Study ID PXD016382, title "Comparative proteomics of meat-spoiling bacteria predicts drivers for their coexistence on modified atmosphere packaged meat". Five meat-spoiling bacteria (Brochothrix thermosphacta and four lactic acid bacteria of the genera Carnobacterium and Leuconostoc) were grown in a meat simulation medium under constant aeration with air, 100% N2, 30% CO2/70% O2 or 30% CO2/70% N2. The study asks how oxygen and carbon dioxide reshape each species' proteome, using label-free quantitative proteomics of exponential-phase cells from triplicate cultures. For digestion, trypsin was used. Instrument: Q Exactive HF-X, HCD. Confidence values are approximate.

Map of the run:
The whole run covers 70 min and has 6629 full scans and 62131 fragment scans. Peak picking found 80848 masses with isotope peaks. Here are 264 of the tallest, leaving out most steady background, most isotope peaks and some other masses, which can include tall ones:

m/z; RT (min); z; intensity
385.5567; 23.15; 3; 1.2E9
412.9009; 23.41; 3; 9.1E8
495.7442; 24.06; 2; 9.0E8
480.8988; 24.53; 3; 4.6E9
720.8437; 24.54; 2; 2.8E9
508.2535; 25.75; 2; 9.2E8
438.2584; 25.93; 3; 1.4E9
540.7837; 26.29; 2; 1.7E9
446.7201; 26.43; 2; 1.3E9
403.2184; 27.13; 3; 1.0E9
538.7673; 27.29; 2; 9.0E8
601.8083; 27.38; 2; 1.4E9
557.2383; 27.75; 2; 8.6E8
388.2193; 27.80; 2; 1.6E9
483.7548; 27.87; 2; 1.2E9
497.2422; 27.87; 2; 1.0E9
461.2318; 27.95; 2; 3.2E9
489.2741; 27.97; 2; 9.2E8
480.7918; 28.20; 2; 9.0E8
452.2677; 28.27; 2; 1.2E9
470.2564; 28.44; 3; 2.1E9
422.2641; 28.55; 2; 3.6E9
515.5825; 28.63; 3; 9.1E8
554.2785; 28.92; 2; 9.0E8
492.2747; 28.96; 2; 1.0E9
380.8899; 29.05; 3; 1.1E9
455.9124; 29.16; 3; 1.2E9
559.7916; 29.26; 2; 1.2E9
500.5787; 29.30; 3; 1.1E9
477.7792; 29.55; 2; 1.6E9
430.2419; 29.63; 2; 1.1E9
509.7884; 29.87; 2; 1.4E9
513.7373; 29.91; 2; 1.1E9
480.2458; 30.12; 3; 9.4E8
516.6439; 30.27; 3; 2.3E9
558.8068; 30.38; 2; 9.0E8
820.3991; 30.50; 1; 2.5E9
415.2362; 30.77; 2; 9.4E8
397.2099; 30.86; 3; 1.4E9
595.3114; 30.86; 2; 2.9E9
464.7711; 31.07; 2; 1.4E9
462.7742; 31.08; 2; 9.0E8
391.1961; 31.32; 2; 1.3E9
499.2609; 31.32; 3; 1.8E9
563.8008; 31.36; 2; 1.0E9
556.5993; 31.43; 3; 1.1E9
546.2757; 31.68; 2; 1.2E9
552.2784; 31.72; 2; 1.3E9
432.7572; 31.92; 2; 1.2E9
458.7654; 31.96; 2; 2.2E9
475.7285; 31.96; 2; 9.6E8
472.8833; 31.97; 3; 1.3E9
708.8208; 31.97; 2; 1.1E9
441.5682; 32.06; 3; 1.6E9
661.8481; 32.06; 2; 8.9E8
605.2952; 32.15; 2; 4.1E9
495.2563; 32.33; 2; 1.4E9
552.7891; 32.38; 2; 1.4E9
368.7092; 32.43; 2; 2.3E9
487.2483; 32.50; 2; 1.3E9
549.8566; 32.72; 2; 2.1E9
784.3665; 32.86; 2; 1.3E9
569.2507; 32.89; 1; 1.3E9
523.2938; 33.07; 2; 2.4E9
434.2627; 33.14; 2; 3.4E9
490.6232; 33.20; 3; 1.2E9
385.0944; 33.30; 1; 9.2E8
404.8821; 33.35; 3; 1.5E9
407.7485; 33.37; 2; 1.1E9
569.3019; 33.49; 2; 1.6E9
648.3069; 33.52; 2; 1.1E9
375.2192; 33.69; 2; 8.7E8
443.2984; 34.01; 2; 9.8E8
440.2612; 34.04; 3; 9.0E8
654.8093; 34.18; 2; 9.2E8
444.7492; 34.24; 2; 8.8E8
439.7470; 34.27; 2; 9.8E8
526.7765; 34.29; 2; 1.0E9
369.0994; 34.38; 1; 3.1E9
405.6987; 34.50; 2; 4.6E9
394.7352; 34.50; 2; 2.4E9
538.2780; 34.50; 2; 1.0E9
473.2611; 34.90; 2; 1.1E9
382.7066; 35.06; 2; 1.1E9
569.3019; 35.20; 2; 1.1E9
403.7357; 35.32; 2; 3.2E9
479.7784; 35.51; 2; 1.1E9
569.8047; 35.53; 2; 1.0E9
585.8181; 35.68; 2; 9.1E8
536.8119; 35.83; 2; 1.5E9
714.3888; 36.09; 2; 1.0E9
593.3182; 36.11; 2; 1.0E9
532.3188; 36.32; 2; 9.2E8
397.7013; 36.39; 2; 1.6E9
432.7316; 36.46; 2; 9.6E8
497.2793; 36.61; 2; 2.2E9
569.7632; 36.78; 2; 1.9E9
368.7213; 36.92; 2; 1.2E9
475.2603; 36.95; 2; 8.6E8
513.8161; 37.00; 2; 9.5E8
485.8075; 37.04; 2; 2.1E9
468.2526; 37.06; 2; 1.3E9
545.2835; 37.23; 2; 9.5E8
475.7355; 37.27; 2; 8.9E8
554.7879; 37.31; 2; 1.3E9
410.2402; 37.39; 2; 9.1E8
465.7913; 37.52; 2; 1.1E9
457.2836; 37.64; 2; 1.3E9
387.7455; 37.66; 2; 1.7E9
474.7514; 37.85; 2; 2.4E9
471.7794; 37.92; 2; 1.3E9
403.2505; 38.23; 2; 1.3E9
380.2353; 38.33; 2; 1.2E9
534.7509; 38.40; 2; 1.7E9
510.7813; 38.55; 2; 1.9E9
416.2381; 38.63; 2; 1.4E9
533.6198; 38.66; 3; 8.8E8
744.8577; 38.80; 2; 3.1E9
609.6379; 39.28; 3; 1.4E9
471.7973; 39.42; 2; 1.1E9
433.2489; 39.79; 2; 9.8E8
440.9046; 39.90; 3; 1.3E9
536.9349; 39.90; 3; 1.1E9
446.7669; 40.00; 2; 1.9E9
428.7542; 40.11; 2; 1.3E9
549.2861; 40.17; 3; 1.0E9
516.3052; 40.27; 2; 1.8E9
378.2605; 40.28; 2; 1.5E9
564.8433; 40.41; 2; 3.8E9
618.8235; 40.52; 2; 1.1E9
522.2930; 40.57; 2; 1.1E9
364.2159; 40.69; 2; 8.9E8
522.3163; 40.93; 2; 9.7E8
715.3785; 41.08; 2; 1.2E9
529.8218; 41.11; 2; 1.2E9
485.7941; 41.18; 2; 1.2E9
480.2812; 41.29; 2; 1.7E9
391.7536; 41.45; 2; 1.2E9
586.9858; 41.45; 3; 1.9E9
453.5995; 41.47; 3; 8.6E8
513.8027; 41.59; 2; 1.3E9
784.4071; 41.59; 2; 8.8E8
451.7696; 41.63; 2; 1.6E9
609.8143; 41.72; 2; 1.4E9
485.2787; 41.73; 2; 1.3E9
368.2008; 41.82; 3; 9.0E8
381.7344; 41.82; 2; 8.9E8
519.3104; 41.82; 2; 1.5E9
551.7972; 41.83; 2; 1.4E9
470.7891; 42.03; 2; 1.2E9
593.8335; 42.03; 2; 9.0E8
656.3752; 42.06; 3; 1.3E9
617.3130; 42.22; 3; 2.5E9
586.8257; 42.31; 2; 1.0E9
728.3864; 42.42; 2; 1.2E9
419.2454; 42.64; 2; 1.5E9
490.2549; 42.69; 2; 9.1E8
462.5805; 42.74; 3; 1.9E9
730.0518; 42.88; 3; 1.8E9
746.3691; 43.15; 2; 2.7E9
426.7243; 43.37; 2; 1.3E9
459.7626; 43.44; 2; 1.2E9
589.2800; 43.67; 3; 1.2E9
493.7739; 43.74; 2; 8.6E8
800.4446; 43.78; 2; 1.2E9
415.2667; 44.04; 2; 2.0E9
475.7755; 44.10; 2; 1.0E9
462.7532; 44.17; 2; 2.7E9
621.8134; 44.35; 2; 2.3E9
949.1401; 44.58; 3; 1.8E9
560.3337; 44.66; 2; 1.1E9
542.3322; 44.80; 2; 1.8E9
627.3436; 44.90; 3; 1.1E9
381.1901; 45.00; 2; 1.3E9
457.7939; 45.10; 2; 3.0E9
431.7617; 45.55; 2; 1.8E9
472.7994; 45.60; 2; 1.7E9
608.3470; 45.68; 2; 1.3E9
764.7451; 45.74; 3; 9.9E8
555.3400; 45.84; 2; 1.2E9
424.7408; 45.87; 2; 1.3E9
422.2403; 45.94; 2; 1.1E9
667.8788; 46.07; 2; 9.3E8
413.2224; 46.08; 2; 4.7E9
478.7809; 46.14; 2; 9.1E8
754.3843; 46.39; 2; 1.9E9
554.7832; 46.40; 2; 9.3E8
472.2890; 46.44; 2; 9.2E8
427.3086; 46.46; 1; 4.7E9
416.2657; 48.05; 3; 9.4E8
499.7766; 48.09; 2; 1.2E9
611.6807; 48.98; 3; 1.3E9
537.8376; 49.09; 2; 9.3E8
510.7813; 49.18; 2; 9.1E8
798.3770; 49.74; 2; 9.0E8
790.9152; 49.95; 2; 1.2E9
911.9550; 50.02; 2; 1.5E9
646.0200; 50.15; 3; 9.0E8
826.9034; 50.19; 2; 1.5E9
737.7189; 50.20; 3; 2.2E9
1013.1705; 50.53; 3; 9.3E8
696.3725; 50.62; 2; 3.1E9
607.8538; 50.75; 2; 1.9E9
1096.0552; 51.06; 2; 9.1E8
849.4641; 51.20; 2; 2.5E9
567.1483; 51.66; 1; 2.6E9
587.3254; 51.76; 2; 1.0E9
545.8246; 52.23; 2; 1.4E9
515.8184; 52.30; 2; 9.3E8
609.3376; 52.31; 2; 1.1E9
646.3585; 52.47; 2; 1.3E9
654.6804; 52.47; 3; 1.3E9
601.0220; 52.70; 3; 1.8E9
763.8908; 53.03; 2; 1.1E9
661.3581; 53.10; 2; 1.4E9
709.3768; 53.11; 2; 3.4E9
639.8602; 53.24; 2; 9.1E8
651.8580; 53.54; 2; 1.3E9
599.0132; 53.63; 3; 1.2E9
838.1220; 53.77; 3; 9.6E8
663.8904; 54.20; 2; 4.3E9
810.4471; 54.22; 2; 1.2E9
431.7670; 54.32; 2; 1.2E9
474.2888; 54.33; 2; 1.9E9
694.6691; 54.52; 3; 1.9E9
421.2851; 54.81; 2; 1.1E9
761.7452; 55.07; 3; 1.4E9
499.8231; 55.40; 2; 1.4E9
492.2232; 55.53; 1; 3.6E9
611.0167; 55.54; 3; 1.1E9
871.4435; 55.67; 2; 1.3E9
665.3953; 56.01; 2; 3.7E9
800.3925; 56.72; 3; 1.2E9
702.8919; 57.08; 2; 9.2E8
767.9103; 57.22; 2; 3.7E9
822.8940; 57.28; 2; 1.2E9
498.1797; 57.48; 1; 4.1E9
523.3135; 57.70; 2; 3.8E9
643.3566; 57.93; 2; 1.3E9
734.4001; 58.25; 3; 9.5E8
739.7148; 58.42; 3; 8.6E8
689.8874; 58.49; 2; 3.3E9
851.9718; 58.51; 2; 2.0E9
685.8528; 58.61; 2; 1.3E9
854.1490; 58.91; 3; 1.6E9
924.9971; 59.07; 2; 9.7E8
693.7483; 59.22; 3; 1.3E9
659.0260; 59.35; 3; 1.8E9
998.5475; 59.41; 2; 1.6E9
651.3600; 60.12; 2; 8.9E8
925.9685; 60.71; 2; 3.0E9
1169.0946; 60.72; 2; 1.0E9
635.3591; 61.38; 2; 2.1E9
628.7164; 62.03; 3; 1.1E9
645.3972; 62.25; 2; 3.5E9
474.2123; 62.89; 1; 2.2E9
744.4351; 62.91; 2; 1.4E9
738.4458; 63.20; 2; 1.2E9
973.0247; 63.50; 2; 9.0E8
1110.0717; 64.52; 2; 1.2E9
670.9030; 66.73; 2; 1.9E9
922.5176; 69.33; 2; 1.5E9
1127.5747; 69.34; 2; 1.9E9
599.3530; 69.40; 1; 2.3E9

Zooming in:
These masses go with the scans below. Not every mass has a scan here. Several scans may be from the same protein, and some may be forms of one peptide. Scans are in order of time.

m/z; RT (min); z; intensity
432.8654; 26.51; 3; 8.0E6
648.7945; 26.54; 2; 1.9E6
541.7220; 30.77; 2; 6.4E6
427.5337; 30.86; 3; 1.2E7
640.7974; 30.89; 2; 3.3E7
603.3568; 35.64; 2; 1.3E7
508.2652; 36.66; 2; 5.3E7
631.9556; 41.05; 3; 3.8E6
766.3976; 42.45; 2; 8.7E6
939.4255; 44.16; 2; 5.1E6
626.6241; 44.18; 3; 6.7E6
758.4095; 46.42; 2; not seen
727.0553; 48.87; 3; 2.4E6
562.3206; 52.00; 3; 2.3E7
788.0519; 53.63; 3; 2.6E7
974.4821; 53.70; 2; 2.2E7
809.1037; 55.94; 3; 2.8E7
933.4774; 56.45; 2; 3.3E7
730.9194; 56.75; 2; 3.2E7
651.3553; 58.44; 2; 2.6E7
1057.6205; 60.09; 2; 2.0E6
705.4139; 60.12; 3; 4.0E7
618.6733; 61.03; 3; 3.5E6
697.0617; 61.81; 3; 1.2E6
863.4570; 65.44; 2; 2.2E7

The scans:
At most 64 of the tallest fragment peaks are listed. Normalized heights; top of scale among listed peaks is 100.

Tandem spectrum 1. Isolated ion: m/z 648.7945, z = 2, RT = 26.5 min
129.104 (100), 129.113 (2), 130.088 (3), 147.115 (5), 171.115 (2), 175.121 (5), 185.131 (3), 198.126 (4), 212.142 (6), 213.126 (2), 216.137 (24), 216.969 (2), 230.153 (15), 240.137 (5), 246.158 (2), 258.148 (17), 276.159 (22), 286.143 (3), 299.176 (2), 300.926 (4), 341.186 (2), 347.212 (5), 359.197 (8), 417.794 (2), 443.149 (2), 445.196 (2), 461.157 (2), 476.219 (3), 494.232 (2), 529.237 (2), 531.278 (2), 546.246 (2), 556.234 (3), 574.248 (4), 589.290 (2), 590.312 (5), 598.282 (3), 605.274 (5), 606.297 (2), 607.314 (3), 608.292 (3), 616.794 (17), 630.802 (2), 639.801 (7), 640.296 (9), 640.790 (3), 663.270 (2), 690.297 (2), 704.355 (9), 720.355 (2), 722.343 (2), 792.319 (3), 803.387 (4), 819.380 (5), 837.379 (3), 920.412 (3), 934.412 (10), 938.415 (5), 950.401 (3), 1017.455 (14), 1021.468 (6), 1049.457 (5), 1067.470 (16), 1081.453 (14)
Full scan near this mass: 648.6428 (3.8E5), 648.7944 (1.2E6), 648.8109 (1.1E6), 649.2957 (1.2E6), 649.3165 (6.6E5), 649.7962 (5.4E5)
Best match: SKM(ox)DDNGWTAR
Assignment confidence: 99%
From: Methionine aminopeptidase (map, A0AAW9JYD3)
Fragment annotation: 129.113 is Imm-R; 175.121 is y1+; 198.126 is b2-H2O+; 216.137 is b2+; 246.158 is y2+; 299.176 is b3-CH4SO+; 347.212 is y3+; 590.312 is y5+; 605.274 is y10++; 616.794 is p-CH4SO++; 704.355 is y6+; 819.380 is y7+; 934.412 is y8+; 1017.455 is y9-CH4SO+; 1081.453 is y9+

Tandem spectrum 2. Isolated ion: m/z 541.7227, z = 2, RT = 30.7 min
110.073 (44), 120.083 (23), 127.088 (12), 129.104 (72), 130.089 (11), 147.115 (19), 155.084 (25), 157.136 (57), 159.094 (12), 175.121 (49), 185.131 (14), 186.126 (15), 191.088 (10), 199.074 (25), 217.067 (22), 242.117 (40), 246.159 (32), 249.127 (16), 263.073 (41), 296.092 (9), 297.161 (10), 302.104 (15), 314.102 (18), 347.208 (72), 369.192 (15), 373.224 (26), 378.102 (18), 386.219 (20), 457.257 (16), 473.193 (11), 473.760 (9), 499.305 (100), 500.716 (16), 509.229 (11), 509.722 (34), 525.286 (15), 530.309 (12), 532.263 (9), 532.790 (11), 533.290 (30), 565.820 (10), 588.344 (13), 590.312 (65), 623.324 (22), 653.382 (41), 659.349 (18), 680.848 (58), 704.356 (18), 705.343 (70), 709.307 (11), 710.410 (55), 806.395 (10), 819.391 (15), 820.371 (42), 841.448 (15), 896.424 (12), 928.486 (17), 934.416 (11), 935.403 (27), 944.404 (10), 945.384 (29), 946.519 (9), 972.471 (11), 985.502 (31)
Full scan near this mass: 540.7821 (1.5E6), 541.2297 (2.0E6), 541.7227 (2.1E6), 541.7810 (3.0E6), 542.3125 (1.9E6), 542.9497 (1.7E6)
Relative to scan 1, the neutral mass is about 214.14 Da lighter. Recurring here: scan 1's y1+, y2+, y3+ and y5+.
Best match: M(ox)DDN(deam)GWTAR
Assignment confidence: 99%
From: Methionine aminopeptidase (map, A0AAW9JYD3)
Fragment annotation: 159.094 is Imm-W; 175.121 is y1+; 199.074 is b2-CH4SO+; 246.159 is y2+; 263.073 is b2+; 314.102 is b3-CH4SO+; 347.208 is y3+; 378.102 is b3+; 509.722 is p-CH4SO++; 533.290 is y4+; 590.312 is y5+; 705.343 is y6+; 820.371 is y7+; 935.403 is y8+

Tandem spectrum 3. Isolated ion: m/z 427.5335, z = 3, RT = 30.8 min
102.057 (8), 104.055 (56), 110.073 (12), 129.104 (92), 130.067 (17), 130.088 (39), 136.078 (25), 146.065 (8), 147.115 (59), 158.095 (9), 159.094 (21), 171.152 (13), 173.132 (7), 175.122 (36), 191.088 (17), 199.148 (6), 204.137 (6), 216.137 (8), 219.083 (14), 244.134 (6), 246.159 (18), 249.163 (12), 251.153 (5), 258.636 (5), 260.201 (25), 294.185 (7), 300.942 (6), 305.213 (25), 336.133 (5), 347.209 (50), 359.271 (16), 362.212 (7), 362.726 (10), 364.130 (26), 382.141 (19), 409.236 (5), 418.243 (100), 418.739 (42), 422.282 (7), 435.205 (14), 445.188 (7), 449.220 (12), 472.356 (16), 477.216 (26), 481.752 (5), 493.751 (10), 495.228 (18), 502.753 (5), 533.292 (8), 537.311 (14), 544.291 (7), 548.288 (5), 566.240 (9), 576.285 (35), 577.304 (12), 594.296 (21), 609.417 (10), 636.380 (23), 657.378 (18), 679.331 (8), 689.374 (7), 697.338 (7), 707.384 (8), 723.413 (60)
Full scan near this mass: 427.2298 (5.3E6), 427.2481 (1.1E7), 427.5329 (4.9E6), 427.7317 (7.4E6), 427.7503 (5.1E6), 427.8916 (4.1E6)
Compared with scan 1, this peptide measures about 16.00 Da lighter. Recurring here: scan 1's b2+, y1+, y2+ and y3+.
Best match: SKMDDNGWTAR
Assignment confidence: 99%
From: Methionine aminopeptidase (map, A0AAW9JYD3)
Fragment annotation: 104.055 is Imm-M; 158.095 is y1-NH3+; 159.094 is Imm-W; 175.122 is y1+; 216.137 is b2+; 246.159 is y2+; 258.636 is y4-NH3++; 347.209 is y3+; 533.292 is y4+

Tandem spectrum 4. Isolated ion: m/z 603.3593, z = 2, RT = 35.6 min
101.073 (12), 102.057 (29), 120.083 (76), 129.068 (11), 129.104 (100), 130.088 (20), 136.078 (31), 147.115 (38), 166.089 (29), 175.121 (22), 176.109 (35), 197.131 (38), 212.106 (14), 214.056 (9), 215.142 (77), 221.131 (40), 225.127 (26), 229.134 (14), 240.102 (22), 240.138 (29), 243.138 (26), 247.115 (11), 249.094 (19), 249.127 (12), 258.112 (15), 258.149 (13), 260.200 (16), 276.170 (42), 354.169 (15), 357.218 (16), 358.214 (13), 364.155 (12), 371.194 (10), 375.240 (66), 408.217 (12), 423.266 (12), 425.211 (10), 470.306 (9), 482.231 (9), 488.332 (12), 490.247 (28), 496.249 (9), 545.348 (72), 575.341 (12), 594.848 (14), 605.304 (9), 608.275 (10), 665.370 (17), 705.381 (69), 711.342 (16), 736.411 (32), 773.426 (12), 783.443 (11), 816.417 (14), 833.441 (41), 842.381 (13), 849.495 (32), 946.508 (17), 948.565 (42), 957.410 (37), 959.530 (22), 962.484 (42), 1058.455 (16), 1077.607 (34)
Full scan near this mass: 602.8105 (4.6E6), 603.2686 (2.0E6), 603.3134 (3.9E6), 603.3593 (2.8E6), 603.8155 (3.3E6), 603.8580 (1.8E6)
Best match: KEVLANGAYLK
Assignment confidence: 99%
From: UDP-N-acetylmuramoylalanine--D-glutamate ligase (murD, A0AAW9K2X2)
Fragment annotation: 102.057 is Imm-E; 129.104 is y1-H2O+; 130.088 is y1-NH3+; 136.078 is Imm-Y; 147.115 is y1+; 240.138 is b2-H2O+; 258.149 is b2+; 260.200 is y2+; 276.170 is y5++; 357.218 is b3+; 423.266 is y3+; 470.306 is b4+; 594.848 is p-NH3++; 665.370 is y6+; 736.411 is y7+; 783.443 is b8+; 849.495 is y8+; 946.508 is b9+; 948.565 is y9+; 1077.607 is y10+

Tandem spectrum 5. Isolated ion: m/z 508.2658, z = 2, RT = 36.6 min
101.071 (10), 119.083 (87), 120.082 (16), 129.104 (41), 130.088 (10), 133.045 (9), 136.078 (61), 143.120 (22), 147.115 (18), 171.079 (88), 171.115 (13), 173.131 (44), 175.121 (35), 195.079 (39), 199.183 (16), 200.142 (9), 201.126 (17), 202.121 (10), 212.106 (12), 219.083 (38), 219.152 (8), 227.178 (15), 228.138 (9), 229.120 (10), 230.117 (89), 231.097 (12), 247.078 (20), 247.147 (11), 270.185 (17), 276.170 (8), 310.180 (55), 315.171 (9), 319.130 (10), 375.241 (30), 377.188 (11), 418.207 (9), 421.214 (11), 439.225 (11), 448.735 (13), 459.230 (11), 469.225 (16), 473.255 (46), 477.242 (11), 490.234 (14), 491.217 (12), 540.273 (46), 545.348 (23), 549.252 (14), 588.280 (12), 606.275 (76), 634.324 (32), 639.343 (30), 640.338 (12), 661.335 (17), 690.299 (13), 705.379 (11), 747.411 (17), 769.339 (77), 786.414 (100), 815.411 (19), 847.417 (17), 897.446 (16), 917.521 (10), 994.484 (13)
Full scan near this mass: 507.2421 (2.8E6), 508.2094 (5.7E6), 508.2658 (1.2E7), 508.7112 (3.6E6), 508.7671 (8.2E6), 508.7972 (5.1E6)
Best match: TQFVTEYK
Assignment confidence: 99%
From: UDP-N-acetylmuramoylalanine--D-glutamate ligase (murD, A0AAW9K2X2)
Fragment annotation: 101.071 is Imm-Q; 120.082 is Imm-F; 129.104 is y1-H2O+; 130.088 is y1-NH3+; 136.078 is Imm-Y; 147.115 is y1+; 202.121 is a2+; 212.106 is b2-H2O+; 230.117 is b2+; 310.180 is y2+; 377.188 is b3+; 421.214 is y3-H2O+; 439.225 is y3+; 448.735 is y7-H2O++; 459.230 is b4-NH3+; 477.242 is internal-FVTE; 540.273 is y4+; 639.343 is y5+; 786.414 is y6+; 897.446 is y7-NH3+
Likely interfering peptide: VGLIGTNGTGK (2+), giving 270.185 is b3+; 634.324 is y7+; 747.411 is y8+; 917.521 is y10+

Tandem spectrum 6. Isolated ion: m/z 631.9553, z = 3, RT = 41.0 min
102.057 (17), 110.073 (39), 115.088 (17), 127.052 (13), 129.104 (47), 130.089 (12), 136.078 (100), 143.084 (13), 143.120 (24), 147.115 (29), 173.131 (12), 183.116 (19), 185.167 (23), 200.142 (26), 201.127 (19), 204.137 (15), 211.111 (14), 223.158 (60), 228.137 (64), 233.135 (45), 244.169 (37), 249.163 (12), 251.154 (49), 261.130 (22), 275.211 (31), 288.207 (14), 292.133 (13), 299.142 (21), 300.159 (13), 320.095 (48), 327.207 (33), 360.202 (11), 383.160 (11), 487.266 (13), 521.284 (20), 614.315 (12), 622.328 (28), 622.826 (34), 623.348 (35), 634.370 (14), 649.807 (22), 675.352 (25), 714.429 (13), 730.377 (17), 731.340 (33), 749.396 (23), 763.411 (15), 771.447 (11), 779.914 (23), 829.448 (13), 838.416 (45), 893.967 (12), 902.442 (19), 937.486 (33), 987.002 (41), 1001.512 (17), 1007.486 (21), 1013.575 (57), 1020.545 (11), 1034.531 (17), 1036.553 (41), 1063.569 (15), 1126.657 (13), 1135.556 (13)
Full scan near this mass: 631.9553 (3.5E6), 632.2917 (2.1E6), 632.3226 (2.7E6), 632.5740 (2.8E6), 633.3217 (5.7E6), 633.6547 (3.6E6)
Best match: GDM(ox)IYYQDEEIMDKK
Assignment confidence: 99%
From: UDP-N-acetylmuramoylalanine--D-glutamate ligase (murD, A0AAW9K2X2)
Fragment annotation: 102.057 is Imm-E; 129.104 is y1-H2O+; 130.089 is y1-NH3+; 136.078 is Imm-Y; 147.115 is y1+; 275.211 is y2+; 320.095 is b3+; 521.284 is y4+; 634.370 is y5+; 649.807 is y10++; 731.340 is y11++; 763.411 is y6+; 1007.486 is y8+; 1135.556 is y9+

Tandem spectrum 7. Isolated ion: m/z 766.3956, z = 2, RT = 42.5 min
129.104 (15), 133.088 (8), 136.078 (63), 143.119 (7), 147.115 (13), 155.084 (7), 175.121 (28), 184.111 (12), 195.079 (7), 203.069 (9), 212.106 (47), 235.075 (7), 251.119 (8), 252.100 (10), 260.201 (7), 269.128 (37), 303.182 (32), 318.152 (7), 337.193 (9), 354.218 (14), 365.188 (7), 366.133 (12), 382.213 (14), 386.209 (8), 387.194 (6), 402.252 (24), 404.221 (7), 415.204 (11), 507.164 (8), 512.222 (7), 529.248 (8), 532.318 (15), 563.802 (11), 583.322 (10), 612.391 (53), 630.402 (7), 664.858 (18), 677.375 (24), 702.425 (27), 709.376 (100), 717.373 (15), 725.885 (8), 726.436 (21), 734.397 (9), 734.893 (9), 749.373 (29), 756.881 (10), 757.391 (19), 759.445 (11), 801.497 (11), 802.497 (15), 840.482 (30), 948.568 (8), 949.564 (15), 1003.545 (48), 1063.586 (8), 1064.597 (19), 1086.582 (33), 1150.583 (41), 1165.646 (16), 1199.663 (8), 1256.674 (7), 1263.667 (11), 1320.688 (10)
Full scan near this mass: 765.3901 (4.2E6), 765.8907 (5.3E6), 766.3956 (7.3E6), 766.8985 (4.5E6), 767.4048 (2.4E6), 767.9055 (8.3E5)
Best match: NPGIM(ox)YNNPIVQR
Assignment confidence: 99%
From: UDP-N-acetylmuramoylalanine--D-glutamate ligase (murD, A0AAW9K2X2)
Fragment annotation: 136.078 is Imm-Y; 155.084 is internal-PG; 175.121 is y1+; 184.111 is a2+; 195.079 is b2-NH3+; 212.106 is b2+; 251.119 is b3-H2O+; 252.100 is b3-NH3+; 269.128 is b3+; 303.182 is y2+; 318.152 is internal-GIM(ox); 354.218 is a4+; 365.188 is b4-NH3+; 382.213 is b4+; 402.252 is y3+; 415.204 is internal-PGIM(ox); 512.222 is b5-NH3+; 529.248 is b5+; 612.391 is y5+; 677.375 is y12-CH4SO++; 709.376 is y12++; 726.436 is y6+; 734.397 is p-CH4SO++; 734.893 is p-CH4SO++ isotope; 757.391 is p-H2O++; 840.482 is y7+; 1003.545 is y8+; 1086.582 is y9-CH4SO+; 1150.583 is y9+; 1199.663 is y10-CH4SO+; 1263.667 is y10+; 1320.688 is y11+

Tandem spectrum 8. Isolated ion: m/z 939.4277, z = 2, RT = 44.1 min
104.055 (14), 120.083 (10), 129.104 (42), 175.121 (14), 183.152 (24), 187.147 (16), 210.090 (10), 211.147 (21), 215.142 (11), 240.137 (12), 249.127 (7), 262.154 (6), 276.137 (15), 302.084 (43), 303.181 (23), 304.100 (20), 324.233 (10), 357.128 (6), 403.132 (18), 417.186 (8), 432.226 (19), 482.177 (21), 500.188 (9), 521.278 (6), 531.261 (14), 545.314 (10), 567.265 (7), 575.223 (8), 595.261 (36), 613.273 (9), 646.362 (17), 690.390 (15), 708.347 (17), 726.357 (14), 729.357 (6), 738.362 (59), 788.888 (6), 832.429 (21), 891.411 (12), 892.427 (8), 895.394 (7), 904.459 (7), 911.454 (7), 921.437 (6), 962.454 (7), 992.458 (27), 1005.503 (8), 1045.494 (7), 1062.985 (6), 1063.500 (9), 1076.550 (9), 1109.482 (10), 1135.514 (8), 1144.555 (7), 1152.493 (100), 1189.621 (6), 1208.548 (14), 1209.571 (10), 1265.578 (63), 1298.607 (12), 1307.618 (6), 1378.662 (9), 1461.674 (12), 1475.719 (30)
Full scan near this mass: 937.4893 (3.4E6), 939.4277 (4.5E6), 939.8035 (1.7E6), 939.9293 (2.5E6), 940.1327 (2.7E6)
Best match: GDMIYYQDEEIMDKK
Assignment confidence: 90%
From: UDP-N-acetylmuramoylalanine--D-glutamate ligase (murD, A0AAW9K2X2)
Fragment annotation: 104.055 is Imm-M; 129.104 is y1-H2O+; 304.100 is b3+; 417.186 is b4+; 521.278 is y4+; 1298.607 is y10+; 1461.674 is y11+
Likely interfering peptide: IGDGNLVVM(ox)AGPC(cam)SVESR (2+), giving 175.121 is y1+; 262.154 is y2+; 891.411 is y8+; 1109.482 is y10+; 1208.548 is y11+; 1307.618 is y12+

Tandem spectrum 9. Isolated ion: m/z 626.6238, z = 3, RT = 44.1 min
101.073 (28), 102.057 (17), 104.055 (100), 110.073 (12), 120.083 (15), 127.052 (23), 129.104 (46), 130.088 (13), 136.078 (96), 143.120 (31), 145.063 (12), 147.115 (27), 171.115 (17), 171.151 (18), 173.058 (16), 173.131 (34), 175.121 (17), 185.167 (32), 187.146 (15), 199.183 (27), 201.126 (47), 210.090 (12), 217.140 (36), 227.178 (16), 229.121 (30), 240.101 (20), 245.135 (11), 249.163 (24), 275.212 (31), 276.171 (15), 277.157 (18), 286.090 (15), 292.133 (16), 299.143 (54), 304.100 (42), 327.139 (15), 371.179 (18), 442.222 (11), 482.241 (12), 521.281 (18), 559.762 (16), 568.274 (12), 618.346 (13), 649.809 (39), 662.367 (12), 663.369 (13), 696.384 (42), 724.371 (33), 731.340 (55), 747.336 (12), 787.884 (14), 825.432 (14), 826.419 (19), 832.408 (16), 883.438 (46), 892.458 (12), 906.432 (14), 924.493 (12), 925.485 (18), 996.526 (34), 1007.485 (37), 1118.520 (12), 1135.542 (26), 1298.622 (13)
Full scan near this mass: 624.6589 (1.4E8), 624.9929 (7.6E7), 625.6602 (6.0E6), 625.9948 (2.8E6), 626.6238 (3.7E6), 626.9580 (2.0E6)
Against scan 6, the neutral mass is about 15.99 Da lighter. The peaks in common include scan 6's y1+, y2+, y4+, y8+, y9+, y10++ and y11++. Shifted by that mass: that scan's b3+ to 304.100.
Best match: GDMIYYQDEEIMDKK
Assignment confidence: 99%
From: UDP-N-acetylmuramoylalanine--D-glutamate ligase (murD, A0AAW9K2X2)
Fragment annotation: 101.073 is Imm-Q; 102.057 is Imm-E; 104.055 is Imm-M; 129.104 is y1-H2O+; 130.088 is y1-NH3+; 136.078 is Imm-Y; 145.063 is a2+; 147.115 is y1+; 173.058 is b2+; 275.212 is y2+; 286.090 is b3-H2O+; 304.100 is b3+; 521.281 is y4+; 559.762 is y9-NH3++; 568.274 is y9++; 649.809 is y10++; 731.340 is y11++; 787.884 is y12++; 892.458 is y7+; 1007.485 is y8+; 1118.520 is y9-NH3+; 1135.542 is y9+

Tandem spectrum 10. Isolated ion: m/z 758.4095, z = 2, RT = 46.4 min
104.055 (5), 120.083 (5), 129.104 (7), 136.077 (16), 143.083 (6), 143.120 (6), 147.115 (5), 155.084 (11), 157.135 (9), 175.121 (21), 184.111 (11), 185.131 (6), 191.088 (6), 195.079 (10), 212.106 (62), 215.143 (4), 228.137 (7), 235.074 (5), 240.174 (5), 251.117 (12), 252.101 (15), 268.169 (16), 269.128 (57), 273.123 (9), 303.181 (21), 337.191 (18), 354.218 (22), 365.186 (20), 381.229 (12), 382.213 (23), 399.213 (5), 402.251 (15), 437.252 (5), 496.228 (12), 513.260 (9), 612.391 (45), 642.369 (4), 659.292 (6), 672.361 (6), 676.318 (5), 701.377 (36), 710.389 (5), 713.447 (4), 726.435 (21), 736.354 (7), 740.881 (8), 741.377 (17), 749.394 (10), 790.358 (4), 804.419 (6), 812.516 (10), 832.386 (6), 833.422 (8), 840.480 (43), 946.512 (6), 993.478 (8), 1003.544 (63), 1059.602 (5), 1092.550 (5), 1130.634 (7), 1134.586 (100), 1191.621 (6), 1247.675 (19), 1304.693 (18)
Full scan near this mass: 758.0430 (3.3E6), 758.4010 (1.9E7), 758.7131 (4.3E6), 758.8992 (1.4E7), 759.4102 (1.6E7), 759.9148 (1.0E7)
Compared with scan 7, this peptide measures about 15.97 Da lighter. Shared peaks include scan 7's b4+, y1+, y2+, y3+, y5+, y6+, y7+ and y8+. Moved by the same mass, divided by the ion's charge: scan 7's y9+ to 1134.586, y10+ to 1247.675, y11+ to 1304.693, y12++ to 701.377.
Best match: NPGIMYNNPIVQR
Assignment confidence: 90%
From: UDP-N-acetylmuramoylalanine--D-glutamate ligase (murD, A0AAW9K2X2)
Fragment annotation: 104.055 is Imm-M; 136.077 is Imm-Y; 155.084 is internal-PG; 175.121 is y1+; 184.111 is a2+; 195.079 is b2-NH3+; 212.106 is b2+; 228.137 is internal-VQ; 251.117 is b3-H2O+; 252.101 is b3-NH3+; 268.169 is internal-PGI; 269.128 is b3+; 303.181 is y2+; 354.218 is a4+; 365.186 is b4-NH3+; 382.213 is b4+; 399.213 is internal-PGIM; 402.251 is y3+; 496.228 is b5-NH3+; 513.260 is b5+; 612.391 is y5+; 659.292 is b6-NH3+; 676.318 is b6+; 701.377 is y12++; 726.435 is y6+; 749.394 is p-H2O++; 790.358 is b7+; 840.480 is y7+; 1003.544 is y8+; 1134.586 is y9+; 1247.675 is y10+; 1304.693 is y11+

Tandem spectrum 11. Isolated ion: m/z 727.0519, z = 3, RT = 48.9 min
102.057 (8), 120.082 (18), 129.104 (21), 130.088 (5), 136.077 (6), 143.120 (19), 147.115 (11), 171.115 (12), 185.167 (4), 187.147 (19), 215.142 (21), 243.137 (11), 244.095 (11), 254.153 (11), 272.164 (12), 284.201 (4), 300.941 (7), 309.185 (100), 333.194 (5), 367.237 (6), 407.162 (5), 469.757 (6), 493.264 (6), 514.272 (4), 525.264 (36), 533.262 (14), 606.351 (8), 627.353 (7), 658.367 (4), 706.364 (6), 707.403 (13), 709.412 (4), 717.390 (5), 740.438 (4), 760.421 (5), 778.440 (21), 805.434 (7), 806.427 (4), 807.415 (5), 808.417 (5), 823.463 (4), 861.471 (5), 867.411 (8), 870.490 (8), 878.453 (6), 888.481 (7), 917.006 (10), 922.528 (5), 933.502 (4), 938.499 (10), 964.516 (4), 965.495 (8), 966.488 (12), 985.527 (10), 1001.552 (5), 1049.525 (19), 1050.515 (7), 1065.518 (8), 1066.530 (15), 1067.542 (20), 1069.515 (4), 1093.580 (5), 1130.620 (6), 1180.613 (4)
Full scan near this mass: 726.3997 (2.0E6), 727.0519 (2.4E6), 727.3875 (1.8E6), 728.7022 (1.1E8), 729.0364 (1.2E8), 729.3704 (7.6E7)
Best match: LKEGM(ox)VITIEPM(ox)VNTGTWK
Assignment confidence: 90%
From: Methionine aminopeptidase (map, A0AAW9JYD3)
Fragment annotation: 102.057 is Imm-E; 129.104 is y1-H2O+; 130.088 is y1-NH3+; 147.115 is y1+; 333.194 is y2+; 493.264 is y9-CH4SO++; 525.264 is y9++; 706.364 is y6+; 805.434 is y7+; 870.490 is b8-H2O+; 888.481 is b8+; 985.527 is y9-CH4SO+; 1001.552 is b9+; 1049.525 is y9+; 1130.620 is b10+

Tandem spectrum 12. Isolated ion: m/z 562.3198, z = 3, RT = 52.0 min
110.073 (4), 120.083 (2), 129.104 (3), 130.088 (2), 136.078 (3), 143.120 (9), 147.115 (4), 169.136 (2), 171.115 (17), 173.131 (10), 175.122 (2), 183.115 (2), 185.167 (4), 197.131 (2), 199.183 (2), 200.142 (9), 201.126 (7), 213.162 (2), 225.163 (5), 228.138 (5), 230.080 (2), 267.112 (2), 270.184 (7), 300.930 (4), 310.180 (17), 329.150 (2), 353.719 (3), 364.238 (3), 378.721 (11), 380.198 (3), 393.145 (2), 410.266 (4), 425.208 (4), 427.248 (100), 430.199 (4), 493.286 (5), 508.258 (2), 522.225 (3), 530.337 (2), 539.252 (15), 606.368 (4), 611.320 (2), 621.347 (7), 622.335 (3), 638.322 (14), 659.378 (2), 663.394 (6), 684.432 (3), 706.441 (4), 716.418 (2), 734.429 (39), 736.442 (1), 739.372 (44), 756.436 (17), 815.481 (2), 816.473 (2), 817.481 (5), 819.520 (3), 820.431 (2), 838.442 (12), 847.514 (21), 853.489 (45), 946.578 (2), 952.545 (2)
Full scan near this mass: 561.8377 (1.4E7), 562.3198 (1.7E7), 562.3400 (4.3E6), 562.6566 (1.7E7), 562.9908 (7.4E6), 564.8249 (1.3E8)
Best match: LLHELGALVTVNDYK
Assignment confidence: 99%
From: UDP-N-acetylmuramoylalanine--D-glutamate ligase (murD, A0AAW9K2X2)
Fragment annotation: 110.073 is Imm-H; 129.104 is y1-H2O+; 130.088 is y1-NH3+; 136.078 is Imm-Y; 147.115 is y1+; 199.183 is a2+; 310.180 is y2+; 329.150 is internal-VND; 364.238 is b3+; 380.198 is internal-LHE; 393.145 is internal-NDY; 425.208 is y3+; 430.199 is internal-TVND; 493.286 is b4+; 522.225 is y4-NH3+; 539.252 is y4+; 606.368 is b5+; 638.322 is y5+; 663.394 is b6+; 716.418 is b7-H2O+; 734.429 is b7+; 739.372 is y6+; 819.520 is a8+; 820.431 is y7-H2O+; 838.442 is y7+; 847.514 is b8+; 946.578 is b9+
Likely interfering peptide: GLVPPEELIR (2+), giving 171.115 is b2+; 175.122 is y1+; 270.184 is b3+; 530.337 is y4+; 659.378 is y5+; 756.436 is y6+; 853.489 is y7+

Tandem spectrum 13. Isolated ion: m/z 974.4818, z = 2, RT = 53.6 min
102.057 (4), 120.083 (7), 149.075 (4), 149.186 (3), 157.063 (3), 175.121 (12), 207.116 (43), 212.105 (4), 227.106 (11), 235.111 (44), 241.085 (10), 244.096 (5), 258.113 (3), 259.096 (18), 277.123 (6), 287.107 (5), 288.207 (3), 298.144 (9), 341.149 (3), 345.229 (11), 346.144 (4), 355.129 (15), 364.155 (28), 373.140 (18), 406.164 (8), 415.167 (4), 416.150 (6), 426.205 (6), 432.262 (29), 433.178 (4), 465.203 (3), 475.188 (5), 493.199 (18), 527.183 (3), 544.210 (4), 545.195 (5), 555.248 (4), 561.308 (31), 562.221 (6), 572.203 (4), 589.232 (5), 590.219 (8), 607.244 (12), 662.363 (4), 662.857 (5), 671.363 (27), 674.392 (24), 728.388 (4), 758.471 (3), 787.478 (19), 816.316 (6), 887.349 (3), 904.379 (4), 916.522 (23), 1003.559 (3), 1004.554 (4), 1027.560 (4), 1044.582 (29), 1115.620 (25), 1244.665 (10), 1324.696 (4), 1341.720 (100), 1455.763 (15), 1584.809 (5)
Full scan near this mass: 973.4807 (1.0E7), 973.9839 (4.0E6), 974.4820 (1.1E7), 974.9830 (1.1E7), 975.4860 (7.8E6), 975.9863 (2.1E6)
Best match: SFEENPEAQELLESGIR
Assignment confidence: 99%
From: UDP-N-acetylmuramoylalanine--D-glutamate ligase (murD, A0AAW9K2X2)
Fragment annotation: 102.057 is Imm-E; 120.083 is Imm-F; 175.121 is y1+; 207.116 is a2+; 212.105 is internal-NP; 227.106 is internal-PE; 235.111 is b2+; 241.085 is internal-EE-H2O; 244.096 is internal-EN; 258.113 is internal-QE; 259.096 is internal-EE; 277.123 is internal-FE; 288.207 is y2+; 298.144 is internal-PEA; 341.149 is internal-ENP; 345.229 is y3+; 346.144 is b3-H2O+; 355.129 is internal-EEN-H2O; 364.155 is b3+; 373.140 is internal-EEN; 406.164 is internal-FEE; 426.205 is internal-PEAQ; 432.262 is y4+; 465.203 is a4+; 475.188 is b4-H2O+; 493.199 is b4+; 555.248 is internal-PEAQE; 561.308 is y5+; 589.232 is b5-H2O+; 590.219 is b5-NH3+; 607.244 is b5+; 662.363 is y12-H2O++; 671.363 is y12++; 674.392 is y6+; 728.388 is y13++; 787.478 is y7+; 816.316 is b7-NH3+; 887.349 is b8-NH3+; 904.379 is b8+; 916.522 is y8+; 1027.560 is y9-NH3+; 1044.582 is y9+; 1115.620 is y10+; 1244.665 is y11+; 1324.696 is y12-NH3+; 1341.720 is y12+; 1455.763 is y13+; 1584.809 is y14+

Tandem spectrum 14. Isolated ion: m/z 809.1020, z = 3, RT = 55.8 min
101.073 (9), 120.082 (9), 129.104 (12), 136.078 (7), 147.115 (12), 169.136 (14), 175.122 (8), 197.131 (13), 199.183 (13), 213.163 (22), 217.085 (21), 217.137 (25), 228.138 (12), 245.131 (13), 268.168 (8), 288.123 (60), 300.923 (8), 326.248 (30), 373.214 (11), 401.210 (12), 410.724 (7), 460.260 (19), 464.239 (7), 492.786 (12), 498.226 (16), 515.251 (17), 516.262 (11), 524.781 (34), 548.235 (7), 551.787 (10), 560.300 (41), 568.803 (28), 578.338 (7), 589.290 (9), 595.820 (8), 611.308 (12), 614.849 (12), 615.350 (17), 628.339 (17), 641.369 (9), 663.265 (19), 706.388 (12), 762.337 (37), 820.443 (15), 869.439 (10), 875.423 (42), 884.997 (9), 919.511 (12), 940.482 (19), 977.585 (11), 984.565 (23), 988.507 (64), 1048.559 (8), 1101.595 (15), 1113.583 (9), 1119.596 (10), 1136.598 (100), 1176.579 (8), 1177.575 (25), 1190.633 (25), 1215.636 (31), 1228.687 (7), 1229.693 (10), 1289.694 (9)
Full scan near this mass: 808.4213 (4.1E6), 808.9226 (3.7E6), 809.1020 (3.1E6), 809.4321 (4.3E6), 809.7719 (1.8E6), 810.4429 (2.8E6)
Best match: EIHVVQNVEAAVPVAYELSTEK
Assignment confidence: 95%
From: UDP-N-acetylmuramoylalanine--D-glutamate ligase (murD, A0AAW9K2X2)
Fragment annotation: 101.073 is Imm-Q; 129.104 is y1-H2O+; 136.078 is Imm-Y; 147.115 is y1+; 268.168 is internal-AVP; 410.724 is b7++; 460.260 is b8++; 464.239 is y4+; 516.262 is b9-NH3++; 524.781 is b9++; 551.787 is b10-NH3++; 560.300 is b10++; 568.803 is y10++; 578.338 is b5+; 595.820 is b11++; 820.443 is b7+; 869.439 is y7+; 919.511 is b8+; 940.482 is y8+; 1048.559 is b9+; 1101.595 is b10-H2O+; 1119.596 is b10+; 1136.598 is y10+; 1190.633 is b11+; 1289.694 is b12+
Likely interfering peptide: TDAINILIVDDEER (2+), giving 175.122 is y1+; 217.085 is b2+; 288.123 is b3+; 401.210 is b4+; 515.251 is b5+; 548.235 is y4+; 628.339 is b6+; 663.265 is y5+; 762.337 is y6+; 875.423 is y7+; 988.507 is y8+; 1215.636 is y10+

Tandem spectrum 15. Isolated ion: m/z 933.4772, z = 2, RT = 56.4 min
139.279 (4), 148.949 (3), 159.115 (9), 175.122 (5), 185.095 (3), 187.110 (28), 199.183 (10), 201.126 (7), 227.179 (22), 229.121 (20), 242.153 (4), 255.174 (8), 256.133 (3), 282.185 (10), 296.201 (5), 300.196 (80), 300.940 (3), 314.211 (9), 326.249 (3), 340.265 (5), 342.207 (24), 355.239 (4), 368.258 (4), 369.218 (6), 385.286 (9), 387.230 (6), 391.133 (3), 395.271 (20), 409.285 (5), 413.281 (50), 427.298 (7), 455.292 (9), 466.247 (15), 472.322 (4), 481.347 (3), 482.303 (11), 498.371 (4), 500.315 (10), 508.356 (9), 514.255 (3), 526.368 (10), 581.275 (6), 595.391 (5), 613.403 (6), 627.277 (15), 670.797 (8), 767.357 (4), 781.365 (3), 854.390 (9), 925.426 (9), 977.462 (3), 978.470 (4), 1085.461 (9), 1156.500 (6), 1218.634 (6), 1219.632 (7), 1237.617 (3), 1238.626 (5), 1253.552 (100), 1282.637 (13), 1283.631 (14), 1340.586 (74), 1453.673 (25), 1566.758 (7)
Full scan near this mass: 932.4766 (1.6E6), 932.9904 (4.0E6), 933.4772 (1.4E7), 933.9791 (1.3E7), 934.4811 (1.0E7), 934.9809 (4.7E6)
Best match: SVILLSPAC(cam)ASWDQYR
Assignment confidence: 99%
From: UDP-N-acetylmuramoylalanine--D-glutamate ligase (murD, A0AAW9K2X2)
Fragment annotation: 159.115 is a2+; 175.122 is y1+; 185.095 is internal-SP; 187.110 is b2+; 199.183 is internal-IL-CO; 201.126 is internal-LS; 227.179 is internal-IL; 256.133 is internal-SPA; 282.185 is b3-H2O+; 296.201 is internal-LLS-H2O; 300.196 is b3+; 314.211 is internal-LLS; 326.249 is internal-VIL; 340.265 is internal-ILL; 369.218 is internal-LSPA; 385.286 is a4+; 395.271 is b4-H2O+; 413.281 is b4+; 427.298 is internal-ILLS; 466.247 is y3+; 498.371 is a5+; 508.356 is b5-H2O+; 526.368 is b5+; 581.275 is y4+; 595.391 is b6-H2O+; 613.403 is b6+; 627.277 is y10++; 670.797 is y11++; 767.357 is y5+; 854.390 is y6+; 925.426 is y7+; 1085.461 is y8+; 1156.500 is y9+; 1253.552 is y10+; 1340.586 is y11+; 1453.673 is y12+; 1566.758 is y13+

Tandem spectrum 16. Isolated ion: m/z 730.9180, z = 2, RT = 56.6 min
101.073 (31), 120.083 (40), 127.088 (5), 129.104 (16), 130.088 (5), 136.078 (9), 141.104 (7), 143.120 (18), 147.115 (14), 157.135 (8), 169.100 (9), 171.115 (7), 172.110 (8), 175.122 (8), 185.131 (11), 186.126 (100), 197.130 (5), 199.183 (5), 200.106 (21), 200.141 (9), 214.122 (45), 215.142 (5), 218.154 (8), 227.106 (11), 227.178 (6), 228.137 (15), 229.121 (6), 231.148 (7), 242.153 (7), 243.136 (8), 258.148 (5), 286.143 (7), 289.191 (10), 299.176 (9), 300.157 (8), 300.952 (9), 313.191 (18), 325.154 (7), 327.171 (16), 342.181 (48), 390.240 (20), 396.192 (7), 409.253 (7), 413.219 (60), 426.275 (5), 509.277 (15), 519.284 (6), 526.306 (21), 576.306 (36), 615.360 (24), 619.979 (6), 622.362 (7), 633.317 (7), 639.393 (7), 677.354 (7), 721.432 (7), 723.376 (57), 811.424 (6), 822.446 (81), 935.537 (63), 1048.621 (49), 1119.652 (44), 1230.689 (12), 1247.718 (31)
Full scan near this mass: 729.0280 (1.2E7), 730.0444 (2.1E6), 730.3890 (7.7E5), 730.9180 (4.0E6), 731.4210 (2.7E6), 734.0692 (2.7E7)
Best match: NVQALIVFGETAAK
Assignment confidence: 99%
From: UDP-N-acetylmuramoylalanine--D-glutamate ligase (murD, A0AAW9K2X2)
Fragment annotation: 101.073 is Imm-Q; 120.083 is Imm-F; 129.104 is y1-H2O+; 130.088 is y1-NH3+; 147.115 is y1+; 157.135 is internal-AL-CO; 172.110 is internal-QA-CO; 185.131 is internal-AL; 186.126 is a2+; 199.183 is internal-LI-CO; 200.106 is internal-QA; 200.141 is y2-H2O+; 214.122 is b2+; 218.154 is y2+; 227.178 is internal-LI; 228.137 is internal-VQ; 289.191 is y3+; 299.176 is internal-VQA; 313.191 is internal-QAL; 325.154 is b3-NH3+; 342.181 is b3+; 390.240 is y4+; 396.192 is b4-NH3+; 413.219 is b4+; 426.275 is internal-QALI; 509.277 is b5-NH3+; 519.284 is y5+; 526.306 is b5+; 576.306 is y6+; 615.360 is y12-H2O++; 622.362 is b6-NH3+; 639.393 is b6+; 721.432 is b7-NH3+; 723.376 is y7+; 822.446 is y8+; 935.537 is y9+; 1048.621 is y10+; 1119.652 is y11+; 1230.689 is y12-NH3+; 1247.718 is y12+

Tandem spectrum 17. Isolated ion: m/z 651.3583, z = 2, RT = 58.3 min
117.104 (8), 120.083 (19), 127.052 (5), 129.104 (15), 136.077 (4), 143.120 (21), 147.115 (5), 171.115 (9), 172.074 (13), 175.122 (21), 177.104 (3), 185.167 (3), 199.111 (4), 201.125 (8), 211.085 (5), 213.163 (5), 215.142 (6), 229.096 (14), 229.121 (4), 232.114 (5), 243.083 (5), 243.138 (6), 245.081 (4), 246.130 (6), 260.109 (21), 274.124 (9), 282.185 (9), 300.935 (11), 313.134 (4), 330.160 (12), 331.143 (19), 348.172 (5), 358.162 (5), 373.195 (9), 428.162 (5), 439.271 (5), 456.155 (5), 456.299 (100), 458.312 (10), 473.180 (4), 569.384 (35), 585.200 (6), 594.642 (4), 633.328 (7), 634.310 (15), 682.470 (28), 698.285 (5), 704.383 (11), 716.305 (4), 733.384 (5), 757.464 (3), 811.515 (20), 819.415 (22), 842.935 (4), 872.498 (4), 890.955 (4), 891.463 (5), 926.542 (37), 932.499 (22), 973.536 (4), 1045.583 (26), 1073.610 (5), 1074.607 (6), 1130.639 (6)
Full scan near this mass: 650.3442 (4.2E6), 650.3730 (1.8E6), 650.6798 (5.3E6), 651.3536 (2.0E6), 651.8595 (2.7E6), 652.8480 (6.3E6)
Best match: GNGFDELIPALR
Assignment confidence: 99%
From: UDP-N-acetylmuramoylalanine--D-glutamate ligase (murD, A0AAW9K2X2)
Fragment annotation: 120.083 is Imm-F; 172.074 is b2+; 175.122 is y1+; 211.085 is b3-H2O+; 215.142 is internal-EL-CO; 229.096 is b3+; 243.138 is internal-EL; 245.081 is internal-DE; 282.185 is internal-IPA; 439.271 is y4-NH3+; 456.299 is y4+; 473.180 is b5-H2O+; 569.384 is y5+; 682.470 is y6+; 716.305 is b7-NH3+; 811.515 is y7+; 926.542 is y8+; 1073.610 is y9+; 1074.607 is y9+ isotope; 1130.639 is y10+

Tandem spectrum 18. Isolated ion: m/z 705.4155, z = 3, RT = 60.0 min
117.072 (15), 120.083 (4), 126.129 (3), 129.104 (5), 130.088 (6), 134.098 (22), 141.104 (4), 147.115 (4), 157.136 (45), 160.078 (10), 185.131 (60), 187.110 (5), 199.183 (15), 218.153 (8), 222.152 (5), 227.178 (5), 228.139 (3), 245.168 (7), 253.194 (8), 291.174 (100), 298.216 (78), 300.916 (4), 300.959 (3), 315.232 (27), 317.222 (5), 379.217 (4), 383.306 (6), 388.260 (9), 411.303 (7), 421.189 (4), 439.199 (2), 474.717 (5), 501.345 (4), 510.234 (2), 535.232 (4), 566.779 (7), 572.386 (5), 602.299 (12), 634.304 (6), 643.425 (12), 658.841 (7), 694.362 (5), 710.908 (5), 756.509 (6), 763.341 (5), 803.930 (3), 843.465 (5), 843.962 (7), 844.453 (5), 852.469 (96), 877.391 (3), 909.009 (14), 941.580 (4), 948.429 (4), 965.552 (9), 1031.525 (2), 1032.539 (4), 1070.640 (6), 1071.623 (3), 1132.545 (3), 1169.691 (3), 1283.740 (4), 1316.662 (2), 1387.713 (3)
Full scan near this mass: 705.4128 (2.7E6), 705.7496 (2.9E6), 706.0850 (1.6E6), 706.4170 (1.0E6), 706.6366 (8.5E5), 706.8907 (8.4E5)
Best match: AILIPGEHNVENALAAIAVAK
Assignment confidence: 99%
From: UDP-N-acetylmuramoylalanine--D-glutamate ligase (murD, A0AAW9K2X2)
Fragment annotation: 129.104 is y1-H2O+; 130.088 is y1-NH3+; 147.115 is y1+; 157.136 is a2+; 185.131 is b2+; 199.183 is internal-IL-CO; 218.153 is y2+; 227.178 is internal-IL; 298.216 is b3+; 317.222 is y3+; 383.306 is a4+; 388.260 is y4+; 411.303 is b4+; 421.189 is internal-PGEH; 501.345 is y5+; 535.232 is internal-PGEHN; 572.386 is y6+; 634.304 is internal-PGEHNV; 643.425 is y7+; 710.908 is y14++; 756.509 is y8+; 803.930 is y16++; 843.465 is y17-H2O++; 843.962 is y17-NH3++; 852.469 is y17++; 909.009 is y18++; 941.580 is y10+; 965.552 is y19++; 1070.640 is y11+; 1169.691 is y12+; 1283.740 is y13+

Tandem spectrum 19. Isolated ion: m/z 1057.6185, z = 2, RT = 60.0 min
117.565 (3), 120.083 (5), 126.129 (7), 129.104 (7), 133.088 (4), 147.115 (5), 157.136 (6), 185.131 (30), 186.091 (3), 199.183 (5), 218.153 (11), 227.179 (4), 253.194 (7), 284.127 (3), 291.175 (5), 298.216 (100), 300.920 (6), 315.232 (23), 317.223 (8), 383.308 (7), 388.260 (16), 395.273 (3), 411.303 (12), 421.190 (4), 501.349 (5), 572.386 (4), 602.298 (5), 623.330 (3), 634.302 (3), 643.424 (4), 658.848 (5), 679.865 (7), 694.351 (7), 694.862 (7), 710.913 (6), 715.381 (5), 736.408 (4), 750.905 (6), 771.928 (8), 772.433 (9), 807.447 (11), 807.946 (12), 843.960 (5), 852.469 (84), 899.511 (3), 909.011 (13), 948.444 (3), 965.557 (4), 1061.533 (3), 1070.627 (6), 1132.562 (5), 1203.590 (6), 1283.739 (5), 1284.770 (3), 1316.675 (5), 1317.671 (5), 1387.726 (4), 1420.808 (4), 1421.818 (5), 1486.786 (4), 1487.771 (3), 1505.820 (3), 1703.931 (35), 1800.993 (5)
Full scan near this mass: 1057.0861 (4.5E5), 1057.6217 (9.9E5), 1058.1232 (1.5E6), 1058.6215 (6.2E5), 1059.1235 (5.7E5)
The same neutral mass as scan 18, at another charge and at about the same time. The peaks in common include that scan's y6+, y7+, y11+, y13+, y14++, y17++, y18++ and y19++.
Best match: AILIPGEHNVENALAAIAVAK
Assignment confidence: 99%
From: UDP-N-acetylmuramoylalanine--D-glutamate ligase (murD, A0AAW9K2X2)
Fragment annotation: 129.104 is y1-H2O+; 147.115 is y1+; 157.136 is a2+; 185.131 is b2+; 186.091 is internal-NA; 199.183 is internal-IL-CO; 218.153 is y2+; 227.179 is internal-IL; 284.127 is internal-PGE; 298.216 is b3+; 317.223 is y3+; 383.308 is a4+; 388.260 is y4+; 411.303 is b4+; 421.190 is internal-PGEH; 501.349 is y5+; 572.386 is y6+; 634.302 is internal-PGEHNV; 643.424 is y7+; 679.865 is b13++; 710.913 is y14++; 736.408 is b14++; 771.928 is b15++; 772.433 is b15++ isotope; 807.447 is b16++; 807.946 is b16++ isotope; 843.960 is y17-NH3++; 852.469 is y17++; 899.511 is b18++; 909.011 is y18++; 965.557 is y19++; 1070.627 is y11+; 1283.739 is y13+; 1420.808 is y14+; 1421.818 is y14+ isotope; 1703.931 is y17+

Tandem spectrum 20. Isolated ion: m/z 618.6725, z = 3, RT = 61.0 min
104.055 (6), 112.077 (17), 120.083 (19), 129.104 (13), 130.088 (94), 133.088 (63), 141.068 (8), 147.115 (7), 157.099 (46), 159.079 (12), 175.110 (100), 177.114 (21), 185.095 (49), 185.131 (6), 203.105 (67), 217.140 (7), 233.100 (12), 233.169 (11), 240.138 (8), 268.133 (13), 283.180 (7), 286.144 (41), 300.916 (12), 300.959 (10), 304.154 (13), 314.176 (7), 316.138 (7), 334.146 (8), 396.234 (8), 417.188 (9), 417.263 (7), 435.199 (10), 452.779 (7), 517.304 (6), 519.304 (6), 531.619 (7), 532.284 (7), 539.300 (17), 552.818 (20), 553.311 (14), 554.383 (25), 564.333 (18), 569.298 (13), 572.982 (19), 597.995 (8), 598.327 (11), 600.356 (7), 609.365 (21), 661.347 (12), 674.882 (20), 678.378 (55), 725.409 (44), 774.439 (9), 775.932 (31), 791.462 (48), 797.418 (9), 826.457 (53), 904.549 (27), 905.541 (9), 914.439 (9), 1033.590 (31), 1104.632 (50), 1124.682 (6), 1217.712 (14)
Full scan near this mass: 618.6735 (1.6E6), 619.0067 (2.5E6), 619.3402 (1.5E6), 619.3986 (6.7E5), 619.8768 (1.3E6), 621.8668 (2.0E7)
Best match: TTTTTMIAEILNFNRK
Assignment confidence: 99%
From: UDP-N-acetylmuramoylalanine--D-glutamate ligase (murD, A0AAW9K2X2)
Fragment annotation: 104.055 is Imm-M; 120.083 is Imm-F; 129.104 is y1-H2O+; 130.088 is y1-NH3+; 147.115 is y1+; 175.110 is a2+; 185.095 is b2-H2O+; 185.131 is internal-IA; 203.105 is b2+; 233.100 is internal-TM; 286.144 is b3-H2O+; 304.154 is b3+; 314.176 is internal-IAE; 316.138 is internal-TTM-H2O; 334.146 is internal-TTM; 396.234 is y6++; 417.263 is y3+; 435.199 is internal-TTTM; 452.779 is y7++; 517.304 is y8++; 552.818 is y9++; 564.333 is y4+; 600.356 is y10-H2O++; 609.365 is y10++; 661.347 is y5-NH3+; 674.882 is y11++; 678.378 is y5+; 725.409 is y12++; 774.439 is y6-NH3+; 775.932 is y13++; 791.462 is y6+; 826.457 is y14++; 904.549 is y7+; 1033.590 is y8+; 1104.632 is y9+; 1217.712 is y10+

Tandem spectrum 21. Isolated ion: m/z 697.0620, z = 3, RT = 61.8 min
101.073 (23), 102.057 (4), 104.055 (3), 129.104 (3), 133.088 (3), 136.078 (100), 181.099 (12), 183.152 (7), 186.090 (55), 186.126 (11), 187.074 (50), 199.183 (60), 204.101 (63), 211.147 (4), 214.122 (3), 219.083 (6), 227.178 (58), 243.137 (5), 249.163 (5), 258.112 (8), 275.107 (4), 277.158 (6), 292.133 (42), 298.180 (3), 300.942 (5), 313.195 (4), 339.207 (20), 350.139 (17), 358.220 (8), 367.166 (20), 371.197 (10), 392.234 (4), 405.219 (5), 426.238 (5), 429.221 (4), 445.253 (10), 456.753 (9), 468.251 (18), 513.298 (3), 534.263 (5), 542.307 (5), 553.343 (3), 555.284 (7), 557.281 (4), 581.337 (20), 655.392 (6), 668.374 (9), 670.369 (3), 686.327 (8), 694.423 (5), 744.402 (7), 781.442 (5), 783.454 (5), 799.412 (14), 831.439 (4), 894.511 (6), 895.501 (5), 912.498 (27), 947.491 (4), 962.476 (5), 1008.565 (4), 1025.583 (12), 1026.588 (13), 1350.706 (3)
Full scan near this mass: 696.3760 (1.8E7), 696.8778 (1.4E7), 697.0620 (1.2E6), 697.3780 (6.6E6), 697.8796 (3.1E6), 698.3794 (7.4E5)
Best match: NVQALIVFGETAAKLEEAGK at M+1
Assignment confidence: 20%
Other contenders: VHNKQMNITVRAHLAQTK, probability 20%; none of these, probability 60%
Another sequence also explains some of the peaks.
From: UDP-N-acetylmuramoylalanine--D-glutamate ligase (murD, A0AAW9K2X2), if the peptide is right
Fragment annotation (top candidate): 129.104 is y1-H2O+; 186.126 is a2+; 214.122 is b2+; 1350.706 is y13+

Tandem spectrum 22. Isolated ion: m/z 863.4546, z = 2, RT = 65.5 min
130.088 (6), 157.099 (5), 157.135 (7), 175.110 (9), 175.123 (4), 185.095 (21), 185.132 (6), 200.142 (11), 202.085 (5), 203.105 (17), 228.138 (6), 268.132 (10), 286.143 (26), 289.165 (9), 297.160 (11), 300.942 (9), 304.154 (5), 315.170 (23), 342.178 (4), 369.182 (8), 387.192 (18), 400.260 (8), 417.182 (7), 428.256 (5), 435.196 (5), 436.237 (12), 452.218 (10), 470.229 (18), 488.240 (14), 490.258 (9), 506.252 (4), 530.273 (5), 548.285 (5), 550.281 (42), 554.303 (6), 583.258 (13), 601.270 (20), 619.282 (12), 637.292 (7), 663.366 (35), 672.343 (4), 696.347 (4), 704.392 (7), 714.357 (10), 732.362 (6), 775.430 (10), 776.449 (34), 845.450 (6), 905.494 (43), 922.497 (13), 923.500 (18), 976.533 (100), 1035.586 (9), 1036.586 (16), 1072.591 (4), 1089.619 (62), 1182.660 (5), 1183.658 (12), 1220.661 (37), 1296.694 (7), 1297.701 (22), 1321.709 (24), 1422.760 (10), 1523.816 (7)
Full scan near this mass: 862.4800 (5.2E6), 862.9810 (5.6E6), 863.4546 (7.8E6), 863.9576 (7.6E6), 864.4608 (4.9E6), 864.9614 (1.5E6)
Against scan 20, the neutral mass is about 128.10 Da lighter. Recurring here: scan 20's b2+ and b3+. Moved by the same mass: scan 20's y3+ to 289.165 (y2+ here), y4+ to 436.237 (y3+ here), y5+ to 550.281 (y4+ here), y6+ to 663.366 (y5+ here), y7+ to 776.449 (y6+ here).
Best match: TTTTTMIAEILNFNR
Assignment confidence: 99%
From: UDP-N-acetylmuramoylalanine--D-glutamate ligase (murD, A0AAW9K2X2)
Fragment annotation: 157.135 is internal-IA-CO; 175.110 is a2+; 175.123 is y1+; 185.095 is b2-H2O+; 185.132 is internal-IA; 200.142 is internal-LN-CO; 203.105 is b2+; 228.138 is internal-LN; 286.143 is b3-H2O+; 289.165 is y2+; 304.154 is b3+; 387.192 is b4-H2O+; 435.196 is internal-TTTM; 436.237 is y3+; 488.240 is b5-H2O+; 506.252 is b5+; 550.281 is y4+; 619.282 is b6-H2O+; 637.292 is b6+; 663.366 is y5+; 732.362 is b7-H2O+; 776.449 is y6+; 905.494 is y7+; 976.533 is y8+; 1072.591 is y9-NH3+; 1089.619 is y9+; 1220.661 is y10+; 1321.709 is y11+; 1422.760 is y12+; 1523.816 is y13+
Likely interfering peptide: ISNINFLFATIDEVK (2+), giving 315.170 is b3+; 428.256 is b4+; 490.258 is y4+; 704.392 is y6+; 775.430 is y7+; 922.497 is y8+; 1035.586 is y9+; 1182.660 is y10+; 1296.694 is y11+

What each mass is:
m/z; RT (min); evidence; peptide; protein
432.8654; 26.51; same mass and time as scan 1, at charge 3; SKM(ox)DDNGWTAR; map
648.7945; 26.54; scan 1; SKM(ox)DDNGWTAR; map
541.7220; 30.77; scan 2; M(ox)DDN(deam)GWTAR; map
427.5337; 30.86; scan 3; SKMDDNGWTAR; map
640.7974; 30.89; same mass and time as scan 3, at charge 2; SKMDDNGWTAR; map
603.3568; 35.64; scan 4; KEVLANGAYLK; murD
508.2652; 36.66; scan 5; TQFVTEYK; murD
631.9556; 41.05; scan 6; GDM(ox)IYYQDEEIMDKK; murD
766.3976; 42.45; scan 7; NPGIM(ox)YNNPIVQR; murD
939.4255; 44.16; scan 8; GDMIYYQDEEIMDKK; murD
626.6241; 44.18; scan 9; GDMIYYQDEEIMDKK; murD
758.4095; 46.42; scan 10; NPGIMYNNPIVQR; murD
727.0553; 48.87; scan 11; LKEGM(ox)VITIEPM(ox)VNTGTWK; map
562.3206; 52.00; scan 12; LLHELGALVTVNDYK; murD
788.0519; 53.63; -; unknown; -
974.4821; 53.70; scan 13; SFEENPEAQELLESGIR; murD
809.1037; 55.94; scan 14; EIHVVQNVEAAVPVAYELSTEK; murD
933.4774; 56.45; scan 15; SVILLSPAC(cam)ASWDQYR; murD
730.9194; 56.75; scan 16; NVQALIVFGETAAK; murD
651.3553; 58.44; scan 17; GNGFDELIPALR; murD
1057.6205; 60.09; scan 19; AILIPGEHNVENALAAIAVAK; murD
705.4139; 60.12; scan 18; AILIPGEHNVENALAAIAVAK; murD
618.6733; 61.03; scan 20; TTTTTMIAEILNFNRK; murD
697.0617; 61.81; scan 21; NVQALIVFGETAAKLEEAGK at M+1 (only a guess); murD, if the peptide is right
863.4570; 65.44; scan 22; TTTTTMIAEILNFNR; murD

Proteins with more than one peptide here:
- Scans 1, 2, 3 and 11: 3 peptides of Methionine aminopeptidase (map, A0AAW9JYD3). These scans cover residues 192-221 of its 251 residues.
- Scans 4, 5, 6, 7, 8, 9, 10, 12, 13, 14, 15, 16, 17, 18, 19, 20 and 22: 13 peptides of UDP-N-acetylmuramoylalanine--D-glutamate ligase (murD, A0AAW9K2X2). These scans cover residues 27-58, 79-91, 124-139, 248-294, 317-324, 361-386 and 398-435 of its 460 residues. Scan 21 may belong here too.